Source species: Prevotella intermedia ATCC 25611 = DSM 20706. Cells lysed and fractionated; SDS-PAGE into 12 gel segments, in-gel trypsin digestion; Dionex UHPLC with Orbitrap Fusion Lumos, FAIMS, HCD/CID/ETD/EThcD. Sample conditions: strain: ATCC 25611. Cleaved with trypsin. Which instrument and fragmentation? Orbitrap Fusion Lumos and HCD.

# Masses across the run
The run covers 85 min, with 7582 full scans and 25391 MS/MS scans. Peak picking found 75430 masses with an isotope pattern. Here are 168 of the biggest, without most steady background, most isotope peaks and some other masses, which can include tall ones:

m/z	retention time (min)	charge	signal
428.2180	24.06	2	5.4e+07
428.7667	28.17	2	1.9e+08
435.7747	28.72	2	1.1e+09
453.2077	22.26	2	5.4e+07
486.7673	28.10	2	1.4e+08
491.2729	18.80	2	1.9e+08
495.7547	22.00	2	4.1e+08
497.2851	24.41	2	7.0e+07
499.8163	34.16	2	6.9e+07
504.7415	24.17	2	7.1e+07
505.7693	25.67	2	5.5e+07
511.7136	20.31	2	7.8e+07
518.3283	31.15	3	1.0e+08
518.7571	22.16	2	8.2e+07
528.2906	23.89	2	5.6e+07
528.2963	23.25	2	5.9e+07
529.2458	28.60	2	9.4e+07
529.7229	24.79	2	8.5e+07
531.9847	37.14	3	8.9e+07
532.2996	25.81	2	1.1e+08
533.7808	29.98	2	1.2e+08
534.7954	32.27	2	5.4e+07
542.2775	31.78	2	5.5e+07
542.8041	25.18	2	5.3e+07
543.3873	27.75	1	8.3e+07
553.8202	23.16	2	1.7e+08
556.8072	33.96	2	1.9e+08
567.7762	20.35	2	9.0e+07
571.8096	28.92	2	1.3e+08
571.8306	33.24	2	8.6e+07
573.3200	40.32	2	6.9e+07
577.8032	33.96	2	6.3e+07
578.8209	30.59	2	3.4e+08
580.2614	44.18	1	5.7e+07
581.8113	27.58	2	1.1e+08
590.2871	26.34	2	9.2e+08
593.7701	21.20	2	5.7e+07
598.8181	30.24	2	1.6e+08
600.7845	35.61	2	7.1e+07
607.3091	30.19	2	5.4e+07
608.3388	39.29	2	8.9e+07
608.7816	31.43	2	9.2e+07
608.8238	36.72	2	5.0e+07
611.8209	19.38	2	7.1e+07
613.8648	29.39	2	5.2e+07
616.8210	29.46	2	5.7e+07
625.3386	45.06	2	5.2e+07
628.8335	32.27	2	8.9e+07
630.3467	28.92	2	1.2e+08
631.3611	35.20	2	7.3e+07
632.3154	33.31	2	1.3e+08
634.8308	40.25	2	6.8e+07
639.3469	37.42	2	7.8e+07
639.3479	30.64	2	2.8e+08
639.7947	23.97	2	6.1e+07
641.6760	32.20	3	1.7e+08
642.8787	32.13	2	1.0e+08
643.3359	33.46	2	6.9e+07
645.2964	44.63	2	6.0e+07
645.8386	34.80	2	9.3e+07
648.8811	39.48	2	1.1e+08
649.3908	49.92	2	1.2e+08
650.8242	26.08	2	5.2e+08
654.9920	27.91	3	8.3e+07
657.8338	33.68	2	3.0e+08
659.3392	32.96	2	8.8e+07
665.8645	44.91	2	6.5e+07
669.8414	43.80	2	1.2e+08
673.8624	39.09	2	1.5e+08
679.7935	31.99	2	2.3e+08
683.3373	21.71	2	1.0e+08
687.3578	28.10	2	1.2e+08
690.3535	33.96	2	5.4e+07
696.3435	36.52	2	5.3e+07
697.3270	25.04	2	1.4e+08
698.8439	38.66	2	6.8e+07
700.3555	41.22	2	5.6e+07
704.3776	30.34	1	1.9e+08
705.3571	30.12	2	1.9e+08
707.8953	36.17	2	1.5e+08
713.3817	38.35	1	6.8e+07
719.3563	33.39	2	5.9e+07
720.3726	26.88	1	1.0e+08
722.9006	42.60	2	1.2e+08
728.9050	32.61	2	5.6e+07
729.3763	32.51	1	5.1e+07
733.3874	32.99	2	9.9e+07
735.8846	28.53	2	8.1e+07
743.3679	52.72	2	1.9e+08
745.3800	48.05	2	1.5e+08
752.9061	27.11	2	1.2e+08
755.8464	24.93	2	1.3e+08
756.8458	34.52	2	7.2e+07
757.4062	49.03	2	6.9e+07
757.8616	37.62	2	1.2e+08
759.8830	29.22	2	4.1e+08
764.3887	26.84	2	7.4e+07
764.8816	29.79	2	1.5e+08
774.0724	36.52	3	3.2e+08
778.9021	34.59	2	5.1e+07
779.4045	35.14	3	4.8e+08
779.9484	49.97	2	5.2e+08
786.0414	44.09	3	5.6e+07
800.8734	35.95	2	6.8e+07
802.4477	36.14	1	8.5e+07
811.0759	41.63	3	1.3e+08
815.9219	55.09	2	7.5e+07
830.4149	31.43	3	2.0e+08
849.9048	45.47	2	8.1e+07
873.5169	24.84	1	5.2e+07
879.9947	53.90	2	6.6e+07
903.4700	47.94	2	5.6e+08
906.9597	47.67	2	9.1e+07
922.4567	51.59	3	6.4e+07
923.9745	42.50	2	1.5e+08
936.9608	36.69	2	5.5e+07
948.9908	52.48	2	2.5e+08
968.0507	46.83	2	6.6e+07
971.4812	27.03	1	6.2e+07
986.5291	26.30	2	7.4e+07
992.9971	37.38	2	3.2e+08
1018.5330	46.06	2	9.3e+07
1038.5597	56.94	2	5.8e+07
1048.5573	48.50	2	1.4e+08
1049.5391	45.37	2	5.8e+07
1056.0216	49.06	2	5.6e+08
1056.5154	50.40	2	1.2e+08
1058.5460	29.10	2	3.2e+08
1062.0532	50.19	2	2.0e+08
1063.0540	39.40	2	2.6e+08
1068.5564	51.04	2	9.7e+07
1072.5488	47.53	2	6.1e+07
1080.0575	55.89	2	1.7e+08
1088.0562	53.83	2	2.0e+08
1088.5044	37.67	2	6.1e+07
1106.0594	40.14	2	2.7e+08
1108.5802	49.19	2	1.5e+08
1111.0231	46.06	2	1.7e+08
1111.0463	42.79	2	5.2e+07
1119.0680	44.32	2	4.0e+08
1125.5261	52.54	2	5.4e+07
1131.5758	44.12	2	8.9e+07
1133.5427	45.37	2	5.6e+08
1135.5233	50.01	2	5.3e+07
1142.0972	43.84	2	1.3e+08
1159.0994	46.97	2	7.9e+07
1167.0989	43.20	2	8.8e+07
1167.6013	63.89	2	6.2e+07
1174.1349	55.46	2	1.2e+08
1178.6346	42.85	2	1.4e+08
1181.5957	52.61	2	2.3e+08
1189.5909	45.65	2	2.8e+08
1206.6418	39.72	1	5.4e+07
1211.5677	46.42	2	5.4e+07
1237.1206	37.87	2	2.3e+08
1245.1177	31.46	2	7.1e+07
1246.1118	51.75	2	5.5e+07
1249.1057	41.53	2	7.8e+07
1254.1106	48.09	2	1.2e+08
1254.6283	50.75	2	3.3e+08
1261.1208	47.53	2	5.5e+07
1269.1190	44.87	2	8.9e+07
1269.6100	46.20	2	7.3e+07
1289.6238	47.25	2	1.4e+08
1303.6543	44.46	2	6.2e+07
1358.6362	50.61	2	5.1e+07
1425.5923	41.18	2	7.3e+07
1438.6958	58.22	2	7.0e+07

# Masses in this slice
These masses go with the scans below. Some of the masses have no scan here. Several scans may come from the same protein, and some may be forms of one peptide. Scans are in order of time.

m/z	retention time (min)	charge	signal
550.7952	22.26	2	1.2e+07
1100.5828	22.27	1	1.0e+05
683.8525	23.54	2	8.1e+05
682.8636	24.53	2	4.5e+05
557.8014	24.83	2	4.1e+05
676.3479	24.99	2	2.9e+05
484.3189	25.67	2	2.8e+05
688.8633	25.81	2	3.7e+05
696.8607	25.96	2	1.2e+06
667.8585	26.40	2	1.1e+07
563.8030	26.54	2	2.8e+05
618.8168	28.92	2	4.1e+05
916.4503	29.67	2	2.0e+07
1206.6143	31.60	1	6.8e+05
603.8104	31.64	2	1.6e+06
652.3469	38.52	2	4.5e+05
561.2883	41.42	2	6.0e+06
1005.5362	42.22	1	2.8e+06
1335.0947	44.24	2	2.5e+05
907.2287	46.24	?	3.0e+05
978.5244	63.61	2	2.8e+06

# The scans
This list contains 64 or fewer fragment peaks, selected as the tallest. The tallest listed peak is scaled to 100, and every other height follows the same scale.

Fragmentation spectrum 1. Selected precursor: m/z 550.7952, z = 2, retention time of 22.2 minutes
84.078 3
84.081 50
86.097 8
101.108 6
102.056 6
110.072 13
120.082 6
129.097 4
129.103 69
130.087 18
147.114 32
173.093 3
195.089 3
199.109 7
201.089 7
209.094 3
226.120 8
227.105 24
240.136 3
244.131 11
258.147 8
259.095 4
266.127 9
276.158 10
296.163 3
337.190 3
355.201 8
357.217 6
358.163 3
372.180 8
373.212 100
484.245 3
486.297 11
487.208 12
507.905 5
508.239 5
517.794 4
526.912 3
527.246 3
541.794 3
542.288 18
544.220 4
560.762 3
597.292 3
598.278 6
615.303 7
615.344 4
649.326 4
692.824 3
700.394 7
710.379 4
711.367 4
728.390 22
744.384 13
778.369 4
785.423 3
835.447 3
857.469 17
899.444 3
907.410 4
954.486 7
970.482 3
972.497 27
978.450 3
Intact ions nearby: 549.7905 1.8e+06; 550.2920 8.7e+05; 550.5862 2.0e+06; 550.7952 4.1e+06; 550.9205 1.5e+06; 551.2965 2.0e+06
Fragment assignments:
  373.212 y3
  129.103 y1-H2O
  84.081 imm K-NH3
  147.114 y1
  972.497 y8
  227.105 b2-NH3
  728.390 b6
  542.288 parent-NH3(2+)
  130.087 y1-NH3
  857.469 y7
  744.384 y6
  487.208 int. DIEE
  486.297 y4
  244.131 b2
  276.158 y2
  355.201 y3-H2O
  258.147 y2-H2O
  86.097 imm L/I
  372.180 int. IEE
  226.120 b2-H2O
  615.303 b5
  954.486 b8
  700.394 a6
  101.108 a1
  102.056 imm E
  598.278 b5-NH3
  357.217 b3
  615.344 y5
  711.367 b6-NH3
  710.379 b6-H2O
  259.095 int. EE
  541.794 parent-H2O(2+)
  597.292 b5-H2O
  358.163 int. DIE
ID: KDIEEIPEK (almost certain, 99%)
Protein: Lon protease (lon, A0A2M8TTH5)

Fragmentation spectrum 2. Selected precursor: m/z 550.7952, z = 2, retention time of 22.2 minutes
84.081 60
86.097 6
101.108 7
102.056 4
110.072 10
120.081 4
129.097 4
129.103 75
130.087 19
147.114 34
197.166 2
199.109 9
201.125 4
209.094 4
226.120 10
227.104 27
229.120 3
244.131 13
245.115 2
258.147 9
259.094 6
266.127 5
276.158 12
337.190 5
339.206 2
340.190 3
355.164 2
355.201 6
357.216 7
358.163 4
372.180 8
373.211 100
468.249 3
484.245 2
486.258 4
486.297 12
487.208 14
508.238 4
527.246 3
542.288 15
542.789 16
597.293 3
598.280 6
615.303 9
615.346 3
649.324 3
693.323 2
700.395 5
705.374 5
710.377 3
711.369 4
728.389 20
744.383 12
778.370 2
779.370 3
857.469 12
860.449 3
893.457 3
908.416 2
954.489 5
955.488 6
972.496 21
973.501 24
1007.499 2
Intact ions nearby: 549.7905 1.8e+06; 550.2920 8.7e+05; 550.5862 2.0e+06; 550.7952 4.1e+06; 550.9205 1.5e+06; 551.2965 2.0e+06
The same precursor as scan 1 and at about the same time. Shared peaks include that scan's y1, y2, y3, y4, y5, y6, y7 and y8.
Fragment assignments:
  373.211 y3
  129.103 y1-H2O
  84.081 imm K-NH3
  147.114 y1
  227.104 b2-NH3
  973.501 y8+i
  972.496 y8
  728.389 b6
  130.087 y1-NH3
  542.789 parent-NH3(2+)+i
  542.288 parent-NH3(2+)
  487.208 int. DIEE
  244.131 b2
  744.383 y6
  857.469 y7
  486.297 y4
  276.158 y2
  226.120 b2-H2O
  258.147 y2-H2O
  615.303 b5
  372.180 int. IEE
  101.108 a1
  357.216 b3
  355.201 y3-H2O
  598.280 b5-NH3
  86.097 imm L/I
  259.094 int. EE
  700.395 a6
  954.489 b8
  358.163 int. DIE
  711.369 b6-NH3
  201.125 int. DI-CO
  102.056 imm E
  486.258 b4
  229.120 int. DI
  615.346 y5
  710.377 b6-H2O
  340.190 b3-NH3
  597.293 b5-H2O
  468.249 b4-H2O
  339.206 b3-H2O
ID: KDIEEIPEK (almost certain, 99%)
Protein: Lon protease (lon, A0A2M8TTH5)

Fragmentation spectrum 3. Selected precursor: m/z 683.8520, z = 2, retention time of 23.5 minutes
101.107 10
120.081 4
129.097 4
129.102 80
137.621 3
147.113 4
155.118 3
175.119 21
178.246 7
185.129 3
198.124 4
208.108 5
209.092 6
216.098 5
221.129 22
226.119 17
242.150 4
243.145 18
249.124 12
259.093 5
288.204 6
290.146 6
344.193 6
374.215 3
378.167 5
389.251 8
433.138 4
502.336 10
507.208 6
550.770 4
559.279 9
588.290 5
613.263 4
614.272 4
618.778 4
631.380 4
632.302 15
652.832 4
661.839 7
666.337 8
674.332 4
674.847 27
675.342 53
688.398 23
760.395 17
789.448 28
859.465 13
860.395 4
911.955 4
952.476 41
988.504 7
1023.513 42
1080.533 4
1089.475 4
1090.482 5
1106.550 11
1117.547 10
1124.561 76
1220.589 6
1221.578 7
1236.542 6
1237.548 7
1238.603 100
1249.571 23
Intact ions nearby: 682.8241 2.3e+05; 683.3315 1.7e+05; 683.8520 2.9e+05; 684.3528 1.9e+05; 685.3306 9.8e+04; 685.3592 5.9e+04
Fragment assignments:
  1238.603 y11
  1124.561 y10
  675.342 parent-NH3(2+)
  1023.513 y9
  952.476 y8
  789.448 y7
  674.847 parent-H2O(2+)
  688.398 y6
  175.119 y1
  243.145 b2
  226.119 b2-NH3
  1106.550 y10-H2O
  101.107 a1
  502.336 y4
  389.251 y3
  1221.578 y11-NH3
  344.193 b3
  1220.589 y11-H2O
  288.204 y2
  588.290 b11-NH3(2+)
  216.098 int. NT
  631.380 y5
ID: KNTAM[Dioxidation]TGEITLR (highly likely, 90%)
Protein: Lon protease (lon, A0A2M8TTH5)

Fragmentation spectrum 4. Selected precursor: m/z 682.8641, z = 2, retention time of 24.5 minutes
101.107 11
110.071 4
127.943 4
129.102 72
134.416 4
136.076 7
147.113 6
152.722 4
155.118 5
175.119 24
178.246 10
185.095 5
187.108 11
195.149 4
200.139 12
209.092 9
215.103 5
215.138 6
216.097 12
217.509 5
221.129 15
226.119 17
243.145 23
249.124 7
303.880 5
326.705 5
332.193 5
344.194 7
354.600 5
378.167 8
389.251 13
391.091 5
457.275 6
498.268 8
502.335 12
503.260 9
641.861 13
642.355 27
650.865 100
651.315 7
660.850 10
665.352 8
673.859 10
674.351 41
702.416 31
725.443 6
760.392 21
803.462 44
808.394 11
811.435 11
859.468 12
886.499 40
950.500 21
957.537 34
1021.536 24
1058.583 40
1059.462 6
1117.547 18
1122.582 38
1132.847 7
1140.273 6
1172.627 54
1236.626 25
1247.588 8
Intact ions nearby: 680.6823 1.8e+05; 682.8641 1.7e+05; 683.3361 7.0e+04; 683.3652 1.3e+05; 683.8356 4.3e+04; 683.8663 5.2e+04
Compared with scan 3, this peptide measures about 1.98 Da lighter. Shared peaks include scan 3's b2, b3, y1, y3 and y4. Moved by the same mass: that scan's y8 to 950.500, y9 to 1021.536, y10 to 1122.582, y11 to 1236.626.
Fragment assignments:
  650.865 parent-CH4SO(2+)
  1172.627 y11-CH4SO
  803.462 y7
  674.351 parent-NH3(2+)
  886.499 y8-CH4SO
  1058.583 y10-CH4SO
  1122.582 y10
  957.537 y9-CH4SO
  702.416 y6
  1236.626 y11
  175.119 y1
  1021.536 y9
  243.145 b2
  950.500 y8
  226.119 b2-NH3
  389.251 y3
  502.335 y4
  101.107 a1
  673.859 parent-H2O(2+)
  498.268 b5-CH4SO
  344.194 b3
ID: KNTAM[Oxidation]TGE[Methyl]ITLR (highly likely, 90%)
Protein: Lon protease (lon, A0A2M8TTH5)

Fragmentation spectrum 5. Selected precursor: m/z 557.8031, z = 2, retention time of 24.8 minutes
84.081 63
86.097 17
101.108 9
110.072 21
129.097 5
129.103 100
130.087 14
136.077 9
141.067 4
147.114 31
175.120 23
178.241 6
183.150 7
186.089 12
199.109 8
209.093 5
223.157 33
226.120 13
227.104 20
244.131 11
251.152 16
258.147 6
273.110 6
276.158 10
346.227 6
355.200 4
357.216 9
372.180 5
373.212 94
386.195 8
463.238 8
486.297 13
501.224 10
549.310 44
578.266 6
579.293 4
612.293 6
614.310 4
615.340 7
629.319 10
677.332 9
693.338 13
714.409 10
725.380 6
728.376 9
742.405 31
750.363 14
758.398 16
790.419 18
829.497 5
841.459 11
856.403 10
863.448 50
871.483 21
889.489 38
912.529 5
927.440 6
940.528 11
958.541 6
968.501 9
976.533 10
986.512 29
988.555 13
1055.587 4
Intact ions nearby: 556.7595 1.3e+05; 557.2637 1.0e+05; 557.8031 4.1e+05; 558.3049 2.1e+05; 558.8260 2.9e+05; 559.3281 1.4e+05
Relative to scan 1, the neutral mass is about 14.02 Da heavier. Shared peaks include scan 1's b2, b3, y1, y2, y3, y4 and y5. Shifted by that mass: that scan's b5 to 629.319, b6 to 742.405, b8 to 968.501, y6 to 758.398, y7 to 871.483.
Fragment assignments:
  129.103 y1-H2O
  373.212 y3
  84.081 imm K-NH3
  742.405 b6
  147.114 y1
  986.512 y8
  871.483 y7
  227.104 b2-NH3
  86.097 imm L/I
  758.398 y6
  130.087 y1-NH3
  486.297 y4
  226.120 b2-H2O
  244.131 b2
  276.158 y2
  501.224 int. DIE[Methyl]E
  714.409 a6
  629.319 b5
  968.501 b8
  101.108 a1
  357.216 b3
  386.195 int. IE[Methyl]E
  615.340 y5
  725.380 b6-NH3
  258.147 y2-H2O
  612.293 b5-NH3
  372.180 int. DIE[Methyl]
  355.200 y3-H2O
ID: KDIE[Methyl]EIPEK (highly likely, 85%); anything else (less likely, 15%)
Protein: Lon protease (lon, A0A2M8TTH5)

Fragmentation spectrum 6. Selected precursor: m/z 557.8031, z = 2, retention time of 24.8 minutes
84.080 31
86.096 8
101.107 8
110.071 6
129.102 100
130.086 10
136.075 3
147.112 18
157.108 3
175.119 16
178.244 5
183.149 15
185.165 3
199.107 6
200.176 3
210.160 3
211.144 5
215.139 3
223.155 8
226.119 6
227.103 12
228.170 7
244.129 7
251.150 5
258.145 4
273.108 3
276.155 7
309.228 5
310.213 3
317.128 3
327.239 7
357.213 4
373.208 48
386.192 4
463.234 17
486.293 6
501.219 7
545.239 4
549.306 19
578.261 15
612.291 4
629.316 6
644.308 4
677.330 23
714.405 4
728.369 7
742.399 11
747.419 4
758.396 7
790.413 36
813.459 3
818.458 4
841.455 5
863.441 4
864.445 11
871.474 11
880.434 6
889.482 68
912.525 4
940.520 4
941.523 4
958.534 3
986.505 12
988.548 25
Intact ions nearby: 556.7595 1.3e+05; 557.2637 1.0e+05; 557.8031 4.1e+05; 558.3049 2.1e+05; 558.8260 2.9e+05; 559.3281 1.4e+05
Fragment assignments:
  129.102 y1-H2O
  373.208 y3
  84.080 imm K-NH3
  147.112 y1
  986.505 y8
  227.103 b2-NH3
  871.474 y7
  742.399 b6
  130.086 y1-NH3
  86.096 imm L/I
  101.107 a1
  758.396 y6
  276.155 y2
  501.219 int. DIE[Methyl]E
  244.129 b2
  486.293 y4
  629.316 b5
  226.119 b2-H2O
  357.213 b3
  258.145 y2-H2O
  386.192 int. IE[Methyl]E
  714.405 a6
  612.291 b5-NH3
ID: KDIE[Methyl]EIPEK (about even, 50%); KDIEE[Methyl]IPEK (about even, 40%)
The fragments leave the site open.
Protein: Lon protease (lon, A0A2M8TTH5)

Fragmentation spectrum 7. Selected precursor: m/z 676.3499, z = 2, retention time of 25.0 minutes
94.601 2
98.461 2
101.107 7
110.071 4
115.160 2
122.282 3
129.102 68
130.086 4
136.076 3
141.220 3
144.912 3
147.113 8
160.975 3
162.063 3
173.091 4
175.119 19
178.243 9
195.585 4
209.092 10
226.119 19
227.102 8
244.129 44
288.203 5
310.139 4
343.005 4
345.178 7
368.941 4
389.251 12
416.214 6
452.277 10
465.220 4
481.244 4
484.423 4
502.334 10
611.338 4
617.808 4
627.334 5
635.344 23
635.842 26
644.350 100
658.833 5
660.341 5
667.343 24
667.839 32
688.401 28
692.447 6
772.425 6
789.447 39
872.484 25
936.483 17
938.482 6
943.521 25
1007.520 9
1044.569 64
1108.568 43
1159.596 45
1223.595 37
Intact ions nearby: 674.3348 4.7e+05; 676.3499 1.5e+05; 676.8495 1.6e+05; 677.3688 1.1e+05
Compared with scan 4, this peptide measures about 13.03 Da lighter. The peaks in common include scan 4's y1, y3 and y4. Moved by the same mass: that scan's y11 to 1223.595.
Fragment assignments:
  644.350 parent-CH4SO(2+)
  1044.569 y10-CH4SO
  1159.596 y11-CH4SO
  244.129 b2
  1108.568 y10
  789.447 y7
  1223.595 y11
  667.839 parent-NH3(2+)
  688.401 y6
  872.484 y8-CH4SO
  943.521 y9-CH4SO
  667.343 parent-H2O(2+)
  175.119 y1
  226.119 b2-H2O
  936.483 y8
  389.251 y3
  502.334 y4
  1007.520 y9
  227.102 b2-NH3
  345.178 b3
  101.107 a1
  416.214 b4
  772.425 y7-NH3
  288.203 y2
  173.091 int. TA
ID: KN[Deamidated]TAM[Oxidation]TGEITLR (almost certain, 99%)
Protein: Lon protease (lon, A0A2M8TTH5)

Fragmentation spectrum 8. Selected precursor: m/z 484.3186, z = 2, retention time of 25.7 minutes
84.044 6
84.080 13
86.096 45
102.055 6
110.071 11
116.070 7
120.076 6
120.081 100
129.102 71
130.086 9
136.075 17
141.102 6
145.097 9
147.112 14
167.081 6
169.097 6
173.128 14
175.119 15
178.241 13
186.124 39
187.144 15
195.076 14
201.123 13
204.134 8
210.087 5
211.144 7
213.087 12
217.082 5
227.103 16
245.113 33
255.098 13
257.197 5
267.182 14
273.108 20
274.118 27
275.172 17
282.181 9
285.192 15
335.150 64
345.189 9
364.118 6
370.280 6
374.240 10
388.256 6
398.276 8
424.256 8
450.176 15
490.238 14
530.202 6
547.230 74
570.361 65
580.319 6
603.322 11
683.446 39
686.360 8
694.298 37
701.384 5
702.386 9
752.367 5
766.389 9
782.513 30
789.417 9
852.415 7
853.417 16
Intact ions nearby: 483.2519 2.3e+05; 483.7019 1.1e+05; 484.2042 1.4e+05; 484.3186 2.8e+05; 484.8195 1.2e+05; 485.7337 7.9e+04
Fragment assignments:
  129.102 y1-H2O
  570.361 y6
  86.096 imm L/I
  186.124 b2
  683.446 y7
  782.513 y8
  285.192 b3
  147.112 y1
  267.182 b3-H2O
  84.080 imm K-NH3
  374.240 y4
  130.086 y1-NH3
  398.276 b4
  424.256 int. PVGGI
  169.097 b2-NH3
  370.280 a4
  257.197 a3
ID: GKVLPVGGIK (almost certain, 99%)
Protein: Lon protease (lon, A0A2M8TTH5)

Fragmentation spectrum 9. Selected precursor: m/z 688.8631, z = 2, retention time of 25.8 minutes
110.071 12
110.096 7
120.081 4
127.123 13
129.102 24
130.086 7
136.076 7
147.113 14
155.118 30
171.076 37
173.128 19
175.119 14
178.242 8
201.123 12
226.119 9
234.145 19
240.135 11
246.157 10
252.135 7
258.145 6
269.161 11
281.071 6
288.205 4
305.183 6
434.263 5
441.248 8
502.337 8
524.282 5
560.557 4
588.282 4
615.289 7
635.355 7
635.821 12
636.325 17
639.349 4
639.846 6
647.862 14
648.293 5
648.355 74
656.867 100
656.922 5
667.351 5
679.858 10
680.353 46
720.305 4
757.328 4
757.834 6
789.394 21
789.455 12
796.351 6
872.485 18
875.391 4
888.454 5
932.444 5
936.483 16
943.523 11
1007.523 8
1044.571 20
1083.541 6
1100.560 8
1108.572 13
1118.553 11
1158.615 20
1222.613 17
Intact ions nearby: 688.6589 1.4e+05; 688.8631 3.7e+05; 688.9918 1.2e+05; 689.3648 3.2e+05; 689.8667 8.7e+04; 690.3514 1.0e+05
Compared with scan 7, the neutral mass is about 25.03 Da heavier. Recurring here: that scan's y1, y2, y4, y7, y8, y9 and y10. Moved by the same mass: that scan's b2 to 269.161, b4 to 441.248.
Fragment assignments:
  656.867 parent-CH4SO(2+)
  680.353 parent-NH3(2+)
  155.118 b1
  1158.615 y11-CH4SO
  1044.571 y10-CH4SO
  872.485 y8-CH4SO
  1222.613 y11
  936.483 y8
  175.119 y1
  1108.572 y10
  127.123 a1
  789.455 y7
  943.523 y9-CH4SO
  269.161 b2
  679.858 parent-H2O(2+)
  502.337 y4
  1007.523 y9
  441.248 b4
  252.135 b2-NH3
  524.282 b5-CH4SO
  875.391 b8
  288.205 y2
  588.282 b5
ID: [Delta:H(2)C(2)]-KNTAM[Oxidation]TGEITLR (highly likely, 90%)
Protein: Lon protease (lon, A0A2M8TTH5)

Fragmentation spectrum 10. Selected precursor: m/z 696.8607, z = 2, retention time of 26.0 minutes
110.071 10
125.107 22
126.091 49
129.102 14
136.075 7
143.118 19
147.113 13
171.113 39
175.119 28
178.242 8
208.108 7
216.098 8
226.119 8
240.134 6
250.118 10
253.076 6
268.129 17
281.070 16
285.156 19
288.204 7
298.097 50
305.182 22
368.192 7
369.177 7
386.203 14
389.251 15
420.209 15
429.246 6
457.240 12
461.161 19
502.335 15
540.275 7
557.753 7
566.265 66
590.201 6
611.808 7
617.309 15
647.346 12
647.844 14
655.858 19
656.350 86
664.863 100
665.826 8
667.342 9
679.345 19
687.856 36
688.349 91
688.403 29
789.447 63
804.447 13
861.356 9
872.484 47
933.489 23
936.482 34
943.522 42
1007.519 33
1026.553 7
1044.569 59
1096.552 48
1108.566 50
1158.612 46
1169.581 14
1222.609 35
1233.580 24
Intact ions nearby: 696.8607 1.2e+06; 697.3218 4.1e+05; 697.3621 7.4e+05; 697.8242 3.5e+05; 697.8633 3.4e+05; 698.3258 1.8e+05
Against scan 9, this peptide measures about 16.00 Da heavier. Recurring here: that scan's y1, y2, y4, y7, y8, y9, y10 and y11. Moved by the same mass: scan 9's b1 to 171.113, b2 to 285.156, b4 to 457.240.
Fragment assignments:
  664.863 parent-CH4SO(2+)
  688.349 parent-NH3(2+)
  789.447 y7
  1044.569 y10-CH4SO
  1108.566 y10
  872.484 y8-CH4SO
  1158.612 y11-CH4SO
  943.522 y9-CH4SO
  171.113 b1
  687.856 parent-H2O(2+)
  1222.609 y11
  936.482 y8
  1007.519 y9
  688.403 y6
  175.119 y1
  285.156 b2
  143.118 a1
  268.129 b2-NH3
  389.251 y3
  502.335 y4
  386.203 b3
  457.240 b4
  611.808 y11(2+)
  369.177 b3-NH3
  540.275 b5-CH4SO
  288.204 y2
  368.192 b3-H2O
  429.246 a4
ID: [Acetyl]-KNTAM[Oxidation]TGEITLR (highly likely, 90%)
Protein: Lon protease (lon, A0A2M8TTH5)

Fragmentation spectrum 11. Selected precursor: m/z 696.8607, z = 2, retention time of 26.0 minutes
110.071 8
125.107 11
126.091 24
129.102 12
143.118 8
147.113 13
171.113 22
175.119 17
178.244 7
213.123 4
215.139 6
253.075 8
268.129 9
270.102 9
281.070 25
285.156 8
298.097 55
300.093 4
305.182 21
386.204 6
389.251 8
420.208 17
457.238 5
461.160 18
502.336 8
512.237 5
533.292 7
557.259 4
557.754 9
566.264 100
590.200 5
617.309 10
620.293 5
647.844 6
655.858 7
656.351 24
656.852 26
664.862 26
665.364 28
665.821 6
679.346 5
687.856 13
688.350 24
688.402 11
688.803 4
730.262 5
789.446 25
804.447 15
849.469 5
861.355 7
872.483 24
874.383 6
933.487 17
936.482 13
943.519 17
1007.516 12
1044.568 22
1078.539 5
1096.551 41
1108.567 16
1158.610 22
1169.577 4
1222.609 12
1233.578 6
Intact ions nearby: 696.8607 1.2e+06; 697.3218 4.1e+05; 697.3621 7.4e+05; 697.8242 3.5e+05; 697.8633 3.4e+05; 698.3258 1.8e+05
Same precursor as scan 10 and at about the same time. Shared peaks include scan 10's y3, y4, y6, y7, y8, y9, y10 and y11.
Fragment assignments:
  665.364 parent-CH4SO(2+)+i
  664.862 parent-CH4SO(2+)
  789.446 y7
  688.350 parent-NH3(2+)
  872.483 y8-CH4SO
  171.113 b1
  1158.610 y11-CH4SO
  1044.568 y10-CH4SO
  943.519 y9-CH4SO
  175.119 y1
  1108.567 y10
  687.856 parent-H2O(2+)
  936.482 y8
  1007.516 y9
  1222.609 y11
  688.402 y6
  268.129 b2-NH3
  285.156 b2
  143.118 a1
  502.336 y4
  389.251 y3
  386.204 b3
  457.238 b4
ID: [Acetyl]-KNTAM[Oxidation]TGEITLR (highly likely, 85%); anything else (less likely, 15%)
Protein: Lon protease (lon, A0A2M8TTH5)

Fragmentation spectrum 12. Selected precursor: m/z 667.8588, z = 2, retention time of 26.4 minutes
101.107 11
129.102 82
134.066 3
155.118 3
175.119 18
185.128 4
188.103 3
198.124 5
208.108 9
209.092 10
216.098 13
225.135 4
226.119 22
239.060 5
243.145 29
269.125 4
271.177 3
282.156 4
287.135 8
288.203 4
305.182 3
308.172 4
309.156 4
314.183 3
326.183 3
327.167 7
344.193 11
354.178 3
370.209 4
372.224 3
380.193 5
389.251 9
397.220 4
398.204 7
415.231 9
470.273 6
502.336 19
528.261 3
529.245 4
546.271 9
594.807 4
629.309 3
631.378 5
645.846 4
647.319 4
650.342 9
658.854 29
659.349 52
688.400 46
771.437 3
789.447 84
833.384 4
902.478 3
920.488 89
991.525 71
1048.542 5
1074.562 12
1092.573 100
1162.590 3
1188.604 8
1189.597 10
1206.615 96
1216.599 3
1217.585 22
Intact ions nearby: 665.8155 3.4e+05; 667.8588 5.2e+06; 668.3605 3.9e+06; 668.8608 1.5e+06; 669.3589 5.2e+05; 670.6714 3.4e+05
Against scan 3, this peptide measures about 31.99 Da lighter. Shared peaks include that scan's b3, y1, y2, y3, y4, y5, y6 and y7. Moved by the same mass: that scan's y8 to 920.488, y9 to 991.525, y10 to 1092.573, y11 to 1206.615.
Fragment assignments:
  1092.573 y10
  1206.615 y11
  920.488 y8
  789.447 y7
  991.525 y9
  659.349 parent-NH3(2+)
  688.400 y6
  243.145 b2
  658.854 parent-H2O(2+)
  226.119 b2-NH3
  502.336 y4
  175.119 y1
  216.098 int. NT
  1074.562 y10-H2O
  344.193 b3
  101.107 a1
  1189.597 y11-NH3
  415.231 b4
  546.271 b5
  389.251 y3
  287.135 int. NTA
  1188.604 y11-H2O
  398.204 b4-NH3
  327.167 b3-NH3
  631.378 y5
  397.220 b4-H2O
  833.384 b8
  647.319 b6
  529.245 b5-NH3
  594.807 y11-H2O(2+)
  225.135 b2-H2O
  269.125 int. NTA-H2O
  288.203 y2
  528.261 b5-H2O
  271.177 y2-NH3
  902.478 y8-H2O
  326.183 b3-H2O
  188.103 int. NT-CO
  771.437 y7-H2O
  629.309 b6-H2O
  372.224 y3-NH3
ID: KNTAMTGEITLR (almost certain, 99%)
Protein: Lon protease (lon, A0A2M8TTH5)

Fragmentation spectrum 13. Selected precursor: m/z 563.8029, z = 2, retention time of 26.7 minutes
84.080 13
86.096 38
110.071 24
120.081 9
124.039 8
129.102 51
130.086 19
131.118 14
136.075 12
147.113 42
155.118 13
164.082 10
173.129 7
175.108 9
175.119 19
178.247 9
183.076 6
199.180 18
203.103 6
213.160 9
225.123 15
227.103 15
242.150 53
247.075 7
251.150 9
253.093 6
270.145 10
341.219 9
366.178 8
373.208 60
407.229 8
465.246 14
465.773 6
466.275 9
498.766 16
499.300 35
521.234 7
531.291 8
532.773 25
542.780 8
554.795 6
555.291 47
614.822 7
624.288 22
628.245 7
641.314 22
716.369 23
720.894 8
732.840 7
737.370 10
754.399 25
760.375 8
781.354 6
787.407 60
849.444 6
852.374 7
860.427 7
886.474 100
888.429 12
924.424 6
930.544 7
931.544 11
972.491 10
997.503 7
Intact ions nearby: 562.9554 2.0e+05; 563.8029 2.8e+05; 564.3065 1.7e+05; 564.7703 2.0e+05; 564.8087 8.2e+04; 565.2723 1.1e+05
Relative to scan 1, the neutral mass is about 26.02 Da heavier. Recurring here: that scan's y1, y3 and y8. Moved by the same mass: scan 1's b2 to 270.145, b5 to 641.314, b6 to 754.399.
Fragment assignments:
  373.208 y3
  242.150 a2
  129.102 y1-H2O
  555.291 parent-NH3(2+)
  147.113 y1
  86.096 imm L/I
  754.399 b6
  624.288 b5-NH3
  641.314 b5
  130.086 y1-NH3
  155.118 b1
  84.080 imm K-NH3
  270.145 b2
  737.370 b6-NH3
  972.491 y8
  554.795 parent-H2O(2+)
ID: [Delta:H(2)C(2)]-KDIEEIPEK (more likely than not, 80%); anything else (less likely, 20%)
Protein: Lon protease (lon, A0A2M8TTH5), if the peptide is right

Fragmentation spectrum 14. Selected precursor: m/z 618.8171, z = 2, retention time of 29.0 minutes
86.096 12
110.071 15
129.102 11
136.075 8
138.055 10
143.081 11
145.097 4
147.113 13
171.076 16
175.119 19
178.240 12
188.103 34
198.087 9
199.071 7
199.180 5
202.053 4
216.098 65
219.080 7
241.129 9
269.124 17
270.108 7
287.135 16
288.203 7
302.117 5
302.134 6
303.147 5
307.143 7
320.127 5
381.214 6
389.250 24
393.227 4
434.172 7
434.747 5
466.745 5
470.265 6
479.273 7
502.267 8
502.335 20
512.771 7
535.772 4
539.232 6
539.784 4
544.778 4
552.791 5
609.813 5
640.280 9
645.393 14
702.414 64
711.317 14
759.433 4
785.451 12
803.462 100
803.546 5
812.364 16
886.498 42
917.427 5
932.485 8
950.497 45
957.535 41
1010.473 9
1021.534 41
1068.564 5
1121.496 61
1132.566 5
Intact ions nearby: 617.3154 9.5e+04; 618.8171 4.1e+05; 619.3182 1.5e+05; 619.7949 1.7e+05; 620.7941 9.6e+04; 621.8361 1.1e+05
Compared with scan 4, this peptide measures about 128.09 Da lighter. Shared peaks include that scan's y1, y3, y4, y6, y7, y8 and y9. Shifted by that mass: scan 4's b3 to 216.098 (b2 here).
Fragment assignments:
  803.462 y7
  216.098 b2
  702.414 y6
  950.497 y8
  886.498 y8-CH4SO
  1021.534 y9
  957.535 y9-CH4SO
  188.103 a2
  389.250 y3
  502.335 y4
  175.119 y1
  269.124 b3-H2O
  287.135 b3
  645.393 y5
  785.451 y7-H2O
  86.096 imm L/I
  198.087 b2-H2O
  932.485 y8-H2O
  502.267 y9-H2O(2+)
  270.108 b3-NH3
  434.172 b4
  288.203 y2
  199.071 b2-NH3
  219.080 int. AM[Oxidation]
  302.134 int. TGE[Methyl]
  609.813 parent-H2O(2+)
  320.127 int. TAM[Oxidation]
  302.117 int. TAM[Oxidation]-H2O
  552.791 y10-H2O(2+)
  466.745 y8-H2O(2+)
  393.227 y7-H2O(2+)
ID: NTAM[Oxidation]TGE[Methyl]ITLR (highly likely, 90%)
Protein: Lon protease (lon, A0A2M8TTH5)

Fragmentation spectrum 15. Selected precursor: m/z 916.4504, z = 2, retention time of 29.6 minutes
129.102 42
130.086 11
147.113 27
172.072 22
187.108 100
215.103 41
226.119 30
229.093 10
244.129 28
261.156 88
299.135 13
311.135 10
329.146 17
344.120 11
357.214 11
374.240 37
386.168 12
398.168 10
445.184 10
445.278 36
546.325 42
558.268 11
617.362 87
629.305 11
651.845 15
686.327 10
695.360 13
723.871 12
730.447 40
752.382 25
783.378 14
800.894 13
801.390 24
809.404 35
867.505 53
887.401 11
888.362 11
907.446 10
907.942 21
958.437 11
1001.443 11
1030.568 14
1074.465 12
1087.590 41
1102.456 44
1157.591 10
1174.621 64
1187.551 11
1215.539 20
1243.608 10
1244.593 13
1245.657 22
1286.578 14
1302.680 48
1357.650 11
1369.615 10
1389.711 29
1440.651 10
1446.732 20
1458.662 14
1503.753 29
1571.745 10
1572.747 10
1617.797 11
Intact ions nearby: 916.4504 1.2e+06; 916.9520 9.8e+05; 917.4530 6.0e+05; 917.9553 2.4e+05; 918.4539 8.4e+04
Fragment assignments:
  187.108 a2
  261.156 y2
  617.362 y6
  1174.621 y11
  867.505 y8
  1302.680 y13
  1102.456 b12
  546.325 y5
  129.102 y1-H2O
  1087.590 y10
  215.103 b2
  730.447 y7
  374.240 y3
  445.278 y4
  809.404 y17(2+)
  1389.711 y14
  1503.753 y16
  244.129 y2-NH3
  147.113 y1
  752.382 y16(2+)
  801.390 y17-NH3(2+)+i
  172.072 int. NG
  1245.657 y12
  907.942 parent-NH3(2+)
  1446.732 y15
  1215.539 b13
  329.146 b3
  651.845 y13(2+)
  1286.578 b14
  1030.568 y9
  1458.662 b16
  695.360 y14(2+)
  800.894 y17-NH3(2+)
  723.871 y15(2+)
  1074.465 a12
  386.168 b4
  130.086 y1-NH3
  1187.551 a13
  357.214 y3-NH3
  1617.797 y17
  1572.747 b17+i
  445.184 int. SGYH
  1157.591 y11-NH3
  229.093 int. NGG
  1369.615 b15-H2O
  1571.745 b17
  907.446 parent-H2O(2+)
  1440.651 b16-H2O
  311.135 b3-H2O
ID: DVNGGSGASGYHIATALNK (almost certain, 99%)
Protein: Trypsin (CUC04_01350, A0A2G9IF22)

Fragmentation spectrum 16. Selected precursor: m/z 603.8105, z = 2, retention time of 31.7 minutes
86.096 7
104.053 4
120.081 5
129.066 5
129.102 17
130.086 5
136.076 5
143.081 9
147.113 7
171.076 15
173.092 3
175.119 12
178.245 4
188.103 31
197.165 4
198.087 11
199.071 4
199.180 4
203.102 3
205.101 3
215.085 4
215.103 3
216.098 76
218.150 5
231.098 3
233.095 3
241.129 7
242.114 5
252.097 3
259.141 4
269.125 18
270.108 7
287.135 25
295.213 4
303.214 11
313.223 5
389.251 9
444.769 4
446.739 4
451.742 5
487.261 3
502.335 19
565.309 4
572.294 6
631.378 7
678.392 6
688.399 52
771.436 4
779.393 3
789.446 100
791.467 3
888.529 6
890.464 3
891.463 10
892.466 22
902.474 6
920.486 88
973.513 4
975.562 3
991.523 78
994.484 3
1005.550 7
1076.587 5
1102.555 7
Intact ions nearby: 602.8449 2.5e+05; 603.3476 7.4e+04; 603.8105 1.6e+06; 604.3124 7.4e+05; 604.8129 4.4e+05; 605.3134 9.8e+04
Relative to scan 12, this peptide measures about 128.10 Da lighter. Shared peaks include scan 12's y1, y3, y4, y5, y6, y7, y8 and y9. Shifted by that mass: scan 12's b3 to 216.098 (b2 here), b4 to 287.135 (b3 here).
Fragment assignments:
  789.446 y7
  920.486 y8
  991.523 y9
  216.098 b2
  688.399 y6
  188.103 a2
  287.135 b3
  502.335 y4
  269.125 b3-H2O
  175.119 y1
  198.087 b2-H2O
  389.251 y3
  86.096 imm L/I
  270.108 b3-NH3
  631.378 y5
  902.474 y8-H2O
  451.742 y8-H2O(2+)
  259.141 a3
  973.513 y9-H2O
  199.071 b2-NH3
  104.053 imm M
  215.085 int. MT-H2O
  771.436 y7-H2O
  205.101 int. MT-CO
  233.095 int. MT
  173.092 int. TA
  487.261 y9-H2O(2+)
ID: NTAMTGEITLR (almost certain, 99%)
Protein: Lon protease (lon, A0A2M8TTH5)

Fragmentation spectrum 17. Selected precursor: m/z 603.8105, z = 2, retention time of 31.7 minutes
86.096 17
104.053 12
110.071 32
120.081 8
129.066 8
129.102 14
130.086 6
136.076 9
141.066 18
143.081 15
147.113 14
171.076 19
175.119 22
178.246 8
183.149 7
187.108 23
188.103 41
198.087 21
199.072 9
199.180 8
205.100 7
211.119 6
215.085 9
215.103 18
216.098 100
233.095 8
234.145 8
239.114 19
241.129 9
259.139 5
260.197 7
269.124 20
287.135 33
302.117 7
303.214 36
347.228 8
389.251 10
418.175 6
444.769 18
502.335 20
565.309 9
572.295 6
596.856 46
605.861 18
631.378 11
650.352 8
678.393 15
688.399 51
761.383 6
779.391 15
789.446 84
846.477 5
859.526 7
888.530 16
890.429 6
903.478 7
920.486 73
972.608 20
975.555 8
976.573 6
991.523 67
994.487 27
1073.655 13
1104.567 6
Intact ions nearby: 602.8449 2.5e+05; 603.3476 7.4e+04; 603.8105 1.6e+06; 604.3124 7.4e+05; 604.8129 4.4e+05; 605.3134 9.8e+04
The same precursor as scan 16 and at about the same time. Recurring here: that scan's y1, y3, y4, y5, y6, y7, y8 and y9.
Fragment assignments:
  216.098 b2
  789.446 y7
  920.486 y8
  991.523 y9
  688.399 y6
  188.103 a2
  287.135 b3
  175.119 y1
  198.087 b2-H2O
  502.335 y4
  269.124 b3-H2O
  86.096 imm L/I
  104.053 imm M
  631.378 y5
  389.251 y3
  215.085 int. MT-H2O
  199.072 b2-NH3
  233.095 int. MT
  205.100 int. MT-CO
  418.175 b4
  259.139 a3
ID: NTAMTGEITLR (almost certain, 99%)
Protein: Lon protease (lon, A0A2M8TTH5)

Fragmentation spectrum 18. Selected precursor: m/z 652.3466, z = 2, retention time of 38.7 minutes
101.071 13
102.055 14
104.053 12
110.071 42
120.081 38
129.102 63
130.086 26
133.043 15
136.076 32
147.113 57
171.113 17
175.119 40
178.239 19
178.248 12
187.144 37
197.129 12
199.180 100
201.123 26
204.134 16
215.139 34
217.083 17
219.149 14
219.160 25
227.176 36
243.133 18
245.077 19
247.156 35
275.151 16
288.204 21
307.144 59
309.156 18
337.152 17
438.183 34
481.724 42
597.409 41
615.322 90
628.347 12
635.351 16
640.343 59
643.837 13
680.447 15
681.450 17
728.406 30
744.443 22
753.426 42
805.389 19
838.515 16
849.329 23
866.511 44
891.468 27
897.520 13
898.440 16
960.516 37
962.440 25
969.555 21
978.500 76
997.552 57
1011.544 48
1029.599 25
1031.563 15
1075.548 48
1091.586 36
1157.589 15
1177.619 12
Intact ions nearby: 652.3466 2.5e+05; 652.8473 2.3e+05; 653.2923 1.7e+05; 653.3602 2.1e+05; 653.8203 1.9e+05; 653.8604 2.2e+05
Fragment assignments:
  129.102 y1-H2O
  640.343 b6
  307.144 y2
  147.113 y1
  997.552 b9
  866.511 b8
  753.426 b7
  438.183 y3
  130.086 y1-NH3
  969.555 a9
  838.515 a8
  1157.589 b10
  133.043 imm C(cam)
  643.837 parent-NH3(2+)
  104.053 imm M
ID: [Delta:H(2)C(2)]-RAGITDIIMC[Carbamidomethyl]K (less likely, 30%); anything else (more likely than not, 70%)
Protein: Lon protease (lon, A0A2M8TTH5), if the peptide is right

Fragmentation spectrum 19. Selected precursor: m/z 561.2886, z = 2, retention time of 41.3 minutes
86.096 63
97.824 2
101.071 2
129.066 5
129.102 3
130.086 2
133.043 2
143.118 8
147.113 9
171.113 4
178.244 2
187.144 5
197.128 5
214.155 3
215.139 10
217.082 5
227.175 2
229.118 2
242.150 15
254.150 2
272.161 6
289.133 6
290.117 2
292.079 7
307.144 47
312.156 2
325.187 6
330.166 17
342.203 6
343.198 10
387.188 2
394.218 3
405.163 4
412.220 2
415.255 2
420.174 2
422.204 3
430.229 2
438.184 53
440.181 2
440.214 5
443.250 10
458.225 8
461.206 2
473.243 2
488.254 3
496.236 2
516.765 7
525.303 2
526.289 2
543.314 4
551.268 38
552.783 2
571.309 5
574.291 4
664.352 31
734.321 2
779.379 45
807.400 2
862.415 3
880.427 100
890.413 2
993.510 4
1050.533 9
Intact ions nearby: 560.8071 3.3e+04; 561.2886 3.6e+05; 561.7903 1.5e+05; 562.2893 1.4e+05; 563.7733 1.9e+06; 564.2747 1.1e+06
Fragment assignments:
  880.427 y7
  86.096 imm L/I
  438.184 y3
  307.144 y2
  779.379 y6
  551.268 y4
  664.352 y5
  330.166 int. ITD
  242.150 b3
  215.139 int. IT
  443.250 int. ITDI
  343.198 b4
  147.113 y1
  1050.533 y9
  143.118 int. GI-CO
  458.225 b5
  292.079 int. MC[Carbamidomethyl]
  516.765 y9-H2O(2+)
  342.203 int. DII
  272.161 int. GIT
  289.133 y2-H2O
  325.187 b4-H2O
  197.128 int. IT-H2O
  129.066 b2
  440.214 b5-H2O
  217.082 int. TD
  187.144 int. IT-CO
  571.309 b6
  171.113 int. GI
  993.510 y8
  405.163 int. IMC[Carbamidomethyl]
  543.314 a6
  488.254 y8-H2O(2+)
  214.155 a3
  862.415 y7-H2O
  129.102 y1-H2O
  130.086 y1-NH3
  290.117 y2-NH3
  254.150 int. GIT-H2O
  312.156 int. ITD-H2O
  473.243 int. DIIM
  430.229 a5
  229.118 int. DI
  387.188 int. GITD
  101.071 a2
  420.174 y3-H2O
  227.175 int. II
  133.043 imm C(cam)
ID: AGITDIIMC[Carbamidomethyl]K (almost certain, 99%)
Protein: Lon protease (lon, A0A2M8TTH5)

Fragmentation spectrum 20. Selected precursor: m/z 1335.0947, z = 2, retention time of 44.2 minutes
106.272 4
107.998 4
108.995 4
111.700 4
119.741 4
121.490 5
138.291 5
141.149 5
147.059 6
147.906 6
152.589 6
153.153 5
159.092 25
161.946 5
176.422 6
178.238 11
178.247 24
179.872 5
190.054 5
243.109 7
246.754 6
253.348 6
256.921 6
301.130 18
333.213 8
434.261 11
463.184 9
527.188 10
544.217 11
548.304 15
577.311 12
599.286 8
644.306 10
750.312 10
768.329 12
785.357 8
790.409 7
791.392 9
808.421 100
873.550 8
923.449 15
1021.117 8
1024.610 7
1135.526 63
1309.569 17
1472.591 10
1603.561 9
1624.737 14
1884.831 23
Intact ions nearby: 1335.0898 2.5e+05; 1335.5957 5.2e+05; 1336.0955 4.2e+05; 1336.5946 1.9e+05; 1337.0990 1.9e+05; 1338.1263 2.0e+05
Fragment assignments:
  808.421 y7
  1135.526 y10
  159.092 imm W
  1884.831 y16
  301.130 int. WN
  1309.569 y11
  923.449 y8
  548.304 y5
  768.329 b7-NH3
  544.217 int. WNQD
  434.261 y4
  750.312 int. PYSDLC[Propionamide]
  463.184 int. PYSD
  791.392 y7-NH3
  785.357 b7
  333.213 y3
  243.109 int. NQ
  790.409 y7-H2O
ID: AVWNQDAPYSDLC[Propionamide]PDDPYNTSVK (about even, 40%); anything else (about even, 60%)
Protein: Trypsin (CUC04_01350, A0A2G9IF22), if the peptide is right

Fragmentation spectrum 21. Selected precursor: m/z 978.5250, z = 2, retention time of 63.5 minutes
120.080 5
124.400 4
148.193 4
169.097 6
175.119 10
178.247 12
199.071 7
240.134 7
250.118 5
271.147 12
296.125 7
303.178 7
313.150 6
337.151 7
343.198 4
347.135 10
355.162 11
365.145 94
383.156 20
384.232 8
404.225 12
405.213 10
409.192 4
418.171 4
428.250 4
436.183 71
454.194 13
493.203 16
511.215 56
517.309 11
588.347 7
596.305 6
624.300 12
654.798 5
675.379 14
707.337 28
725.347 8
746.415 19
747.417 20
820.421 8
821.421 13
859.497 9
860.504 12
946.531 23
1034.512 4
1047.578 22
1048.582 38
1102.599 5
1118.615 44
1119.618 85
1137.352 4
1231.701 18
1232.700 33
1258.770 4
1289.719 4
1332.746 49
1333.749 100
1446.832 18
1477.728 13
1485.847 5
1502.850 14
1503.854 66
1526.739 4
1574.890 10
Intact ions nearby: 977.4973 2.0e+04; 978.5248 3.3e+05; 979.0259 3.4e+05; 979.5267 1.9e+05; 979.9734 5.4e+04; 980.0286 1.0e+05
Fragment assignments:
  365.145 b4-H2O
  436.183 b5-H2O
  511.215 b6
  1332.746 y13
  1118.615 y11
  707.337 b8-H2O
  946.531 y9
  1047.578 y10
  383.156 b4
  746.415 y7
  1231.701 y12
  493.203 b6-H2O
  1502.850 y15
  675.379 y6
  454.194 b5
  624.300 b7
  404.225 y3
  517.309 y4
  355.162 a4
  175.119 y1
  859.497 y8
  820.421 b9-H2O
  725.347 b8
  588.347 y5
  303.178 y2
  199.071 b2
  296.125 b3
  313.150 int. GPSA
  596.305 a7
  343.198 int. LTQ
ID: [Delta:H(2)C(2)]-DGPSAGITIATSIASALTQR (highly likely, 90%)
Protein: Lon protease (lon, A0A2M8TTH5)

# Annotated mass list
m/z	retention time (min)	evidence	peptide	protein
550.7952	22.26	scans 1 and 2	KDIEEIPEK	lon
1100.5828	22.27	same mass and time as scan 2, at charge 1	KDIEEIPEK	lon
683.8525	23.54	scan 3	KNTAM[Dioxidation]TGEITLR	lon
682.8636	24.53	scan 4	KNTAM[Oxidation]TGE[Methyl]ITLR	lon
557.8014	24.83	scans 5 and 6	KDIE[Methyl]EIPEK	lon
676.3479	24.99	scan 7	KN[Deamidated]TAM[Oxidation]TGEITLR	lon
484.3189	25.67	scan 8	GKVLPVGGIK	lon
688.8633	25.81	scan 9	[Delta:H(2)C(2)]-KNTAM[Oxidation]TGEITLR	lon
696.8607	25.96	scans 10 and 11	[Acetyl]-KNTAM[Oxidation]TGEITLR	lon
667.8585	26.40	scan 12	KNTAMTGEITLR	lon
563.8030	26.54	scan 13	[Delta:H(2)C(2)]-KDIEEIPEK (uncertain)	lon, if the peptide is right
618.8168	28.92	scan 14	NTAM[Oxidation]TGE[Methyl]ITLR	lon
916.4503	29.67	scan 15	DVNGGSGASGYHIATALNK	Trypsin (A0A2G9IF22)
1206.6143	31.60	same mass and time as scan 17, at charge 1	NTAMTGEITLR	lon
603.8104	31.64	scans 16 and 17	NTAMTGEITLR	lon
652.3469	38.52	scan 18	[Delta:H(2)C(2)]-RAGITDIIMC[Carbamidomethyl]K (only a guess)	lon, if the peptide is right
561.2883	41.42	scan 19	AGITDIIMC[Carbamidomethyl]K	lon
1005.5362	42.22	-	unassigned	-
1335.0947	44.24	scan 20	AVWNQDAPYSDLC[Propionamide]PDDPYNTSVK (only a guess)	Trypsin (A0A2G9IF22), if the peptide is right
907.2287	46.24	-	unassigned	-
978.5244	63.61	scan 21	[Delta:H(2)C(2)]-DGPSAGITIATSIASALTQR	lon

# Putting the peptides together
- Scans 1, 2, 3, 4, 5, 6, 7, 8, 9, 10, 11, 12, 14, 16, 17, 19 and 21: 6 peptides of Lon protease (lon, A0A2M8TTH5). These scans cover residues 704-723, 727-748, 757-766 and 770-778 of its 824 residues. Scans 13 and 18 may belong here too.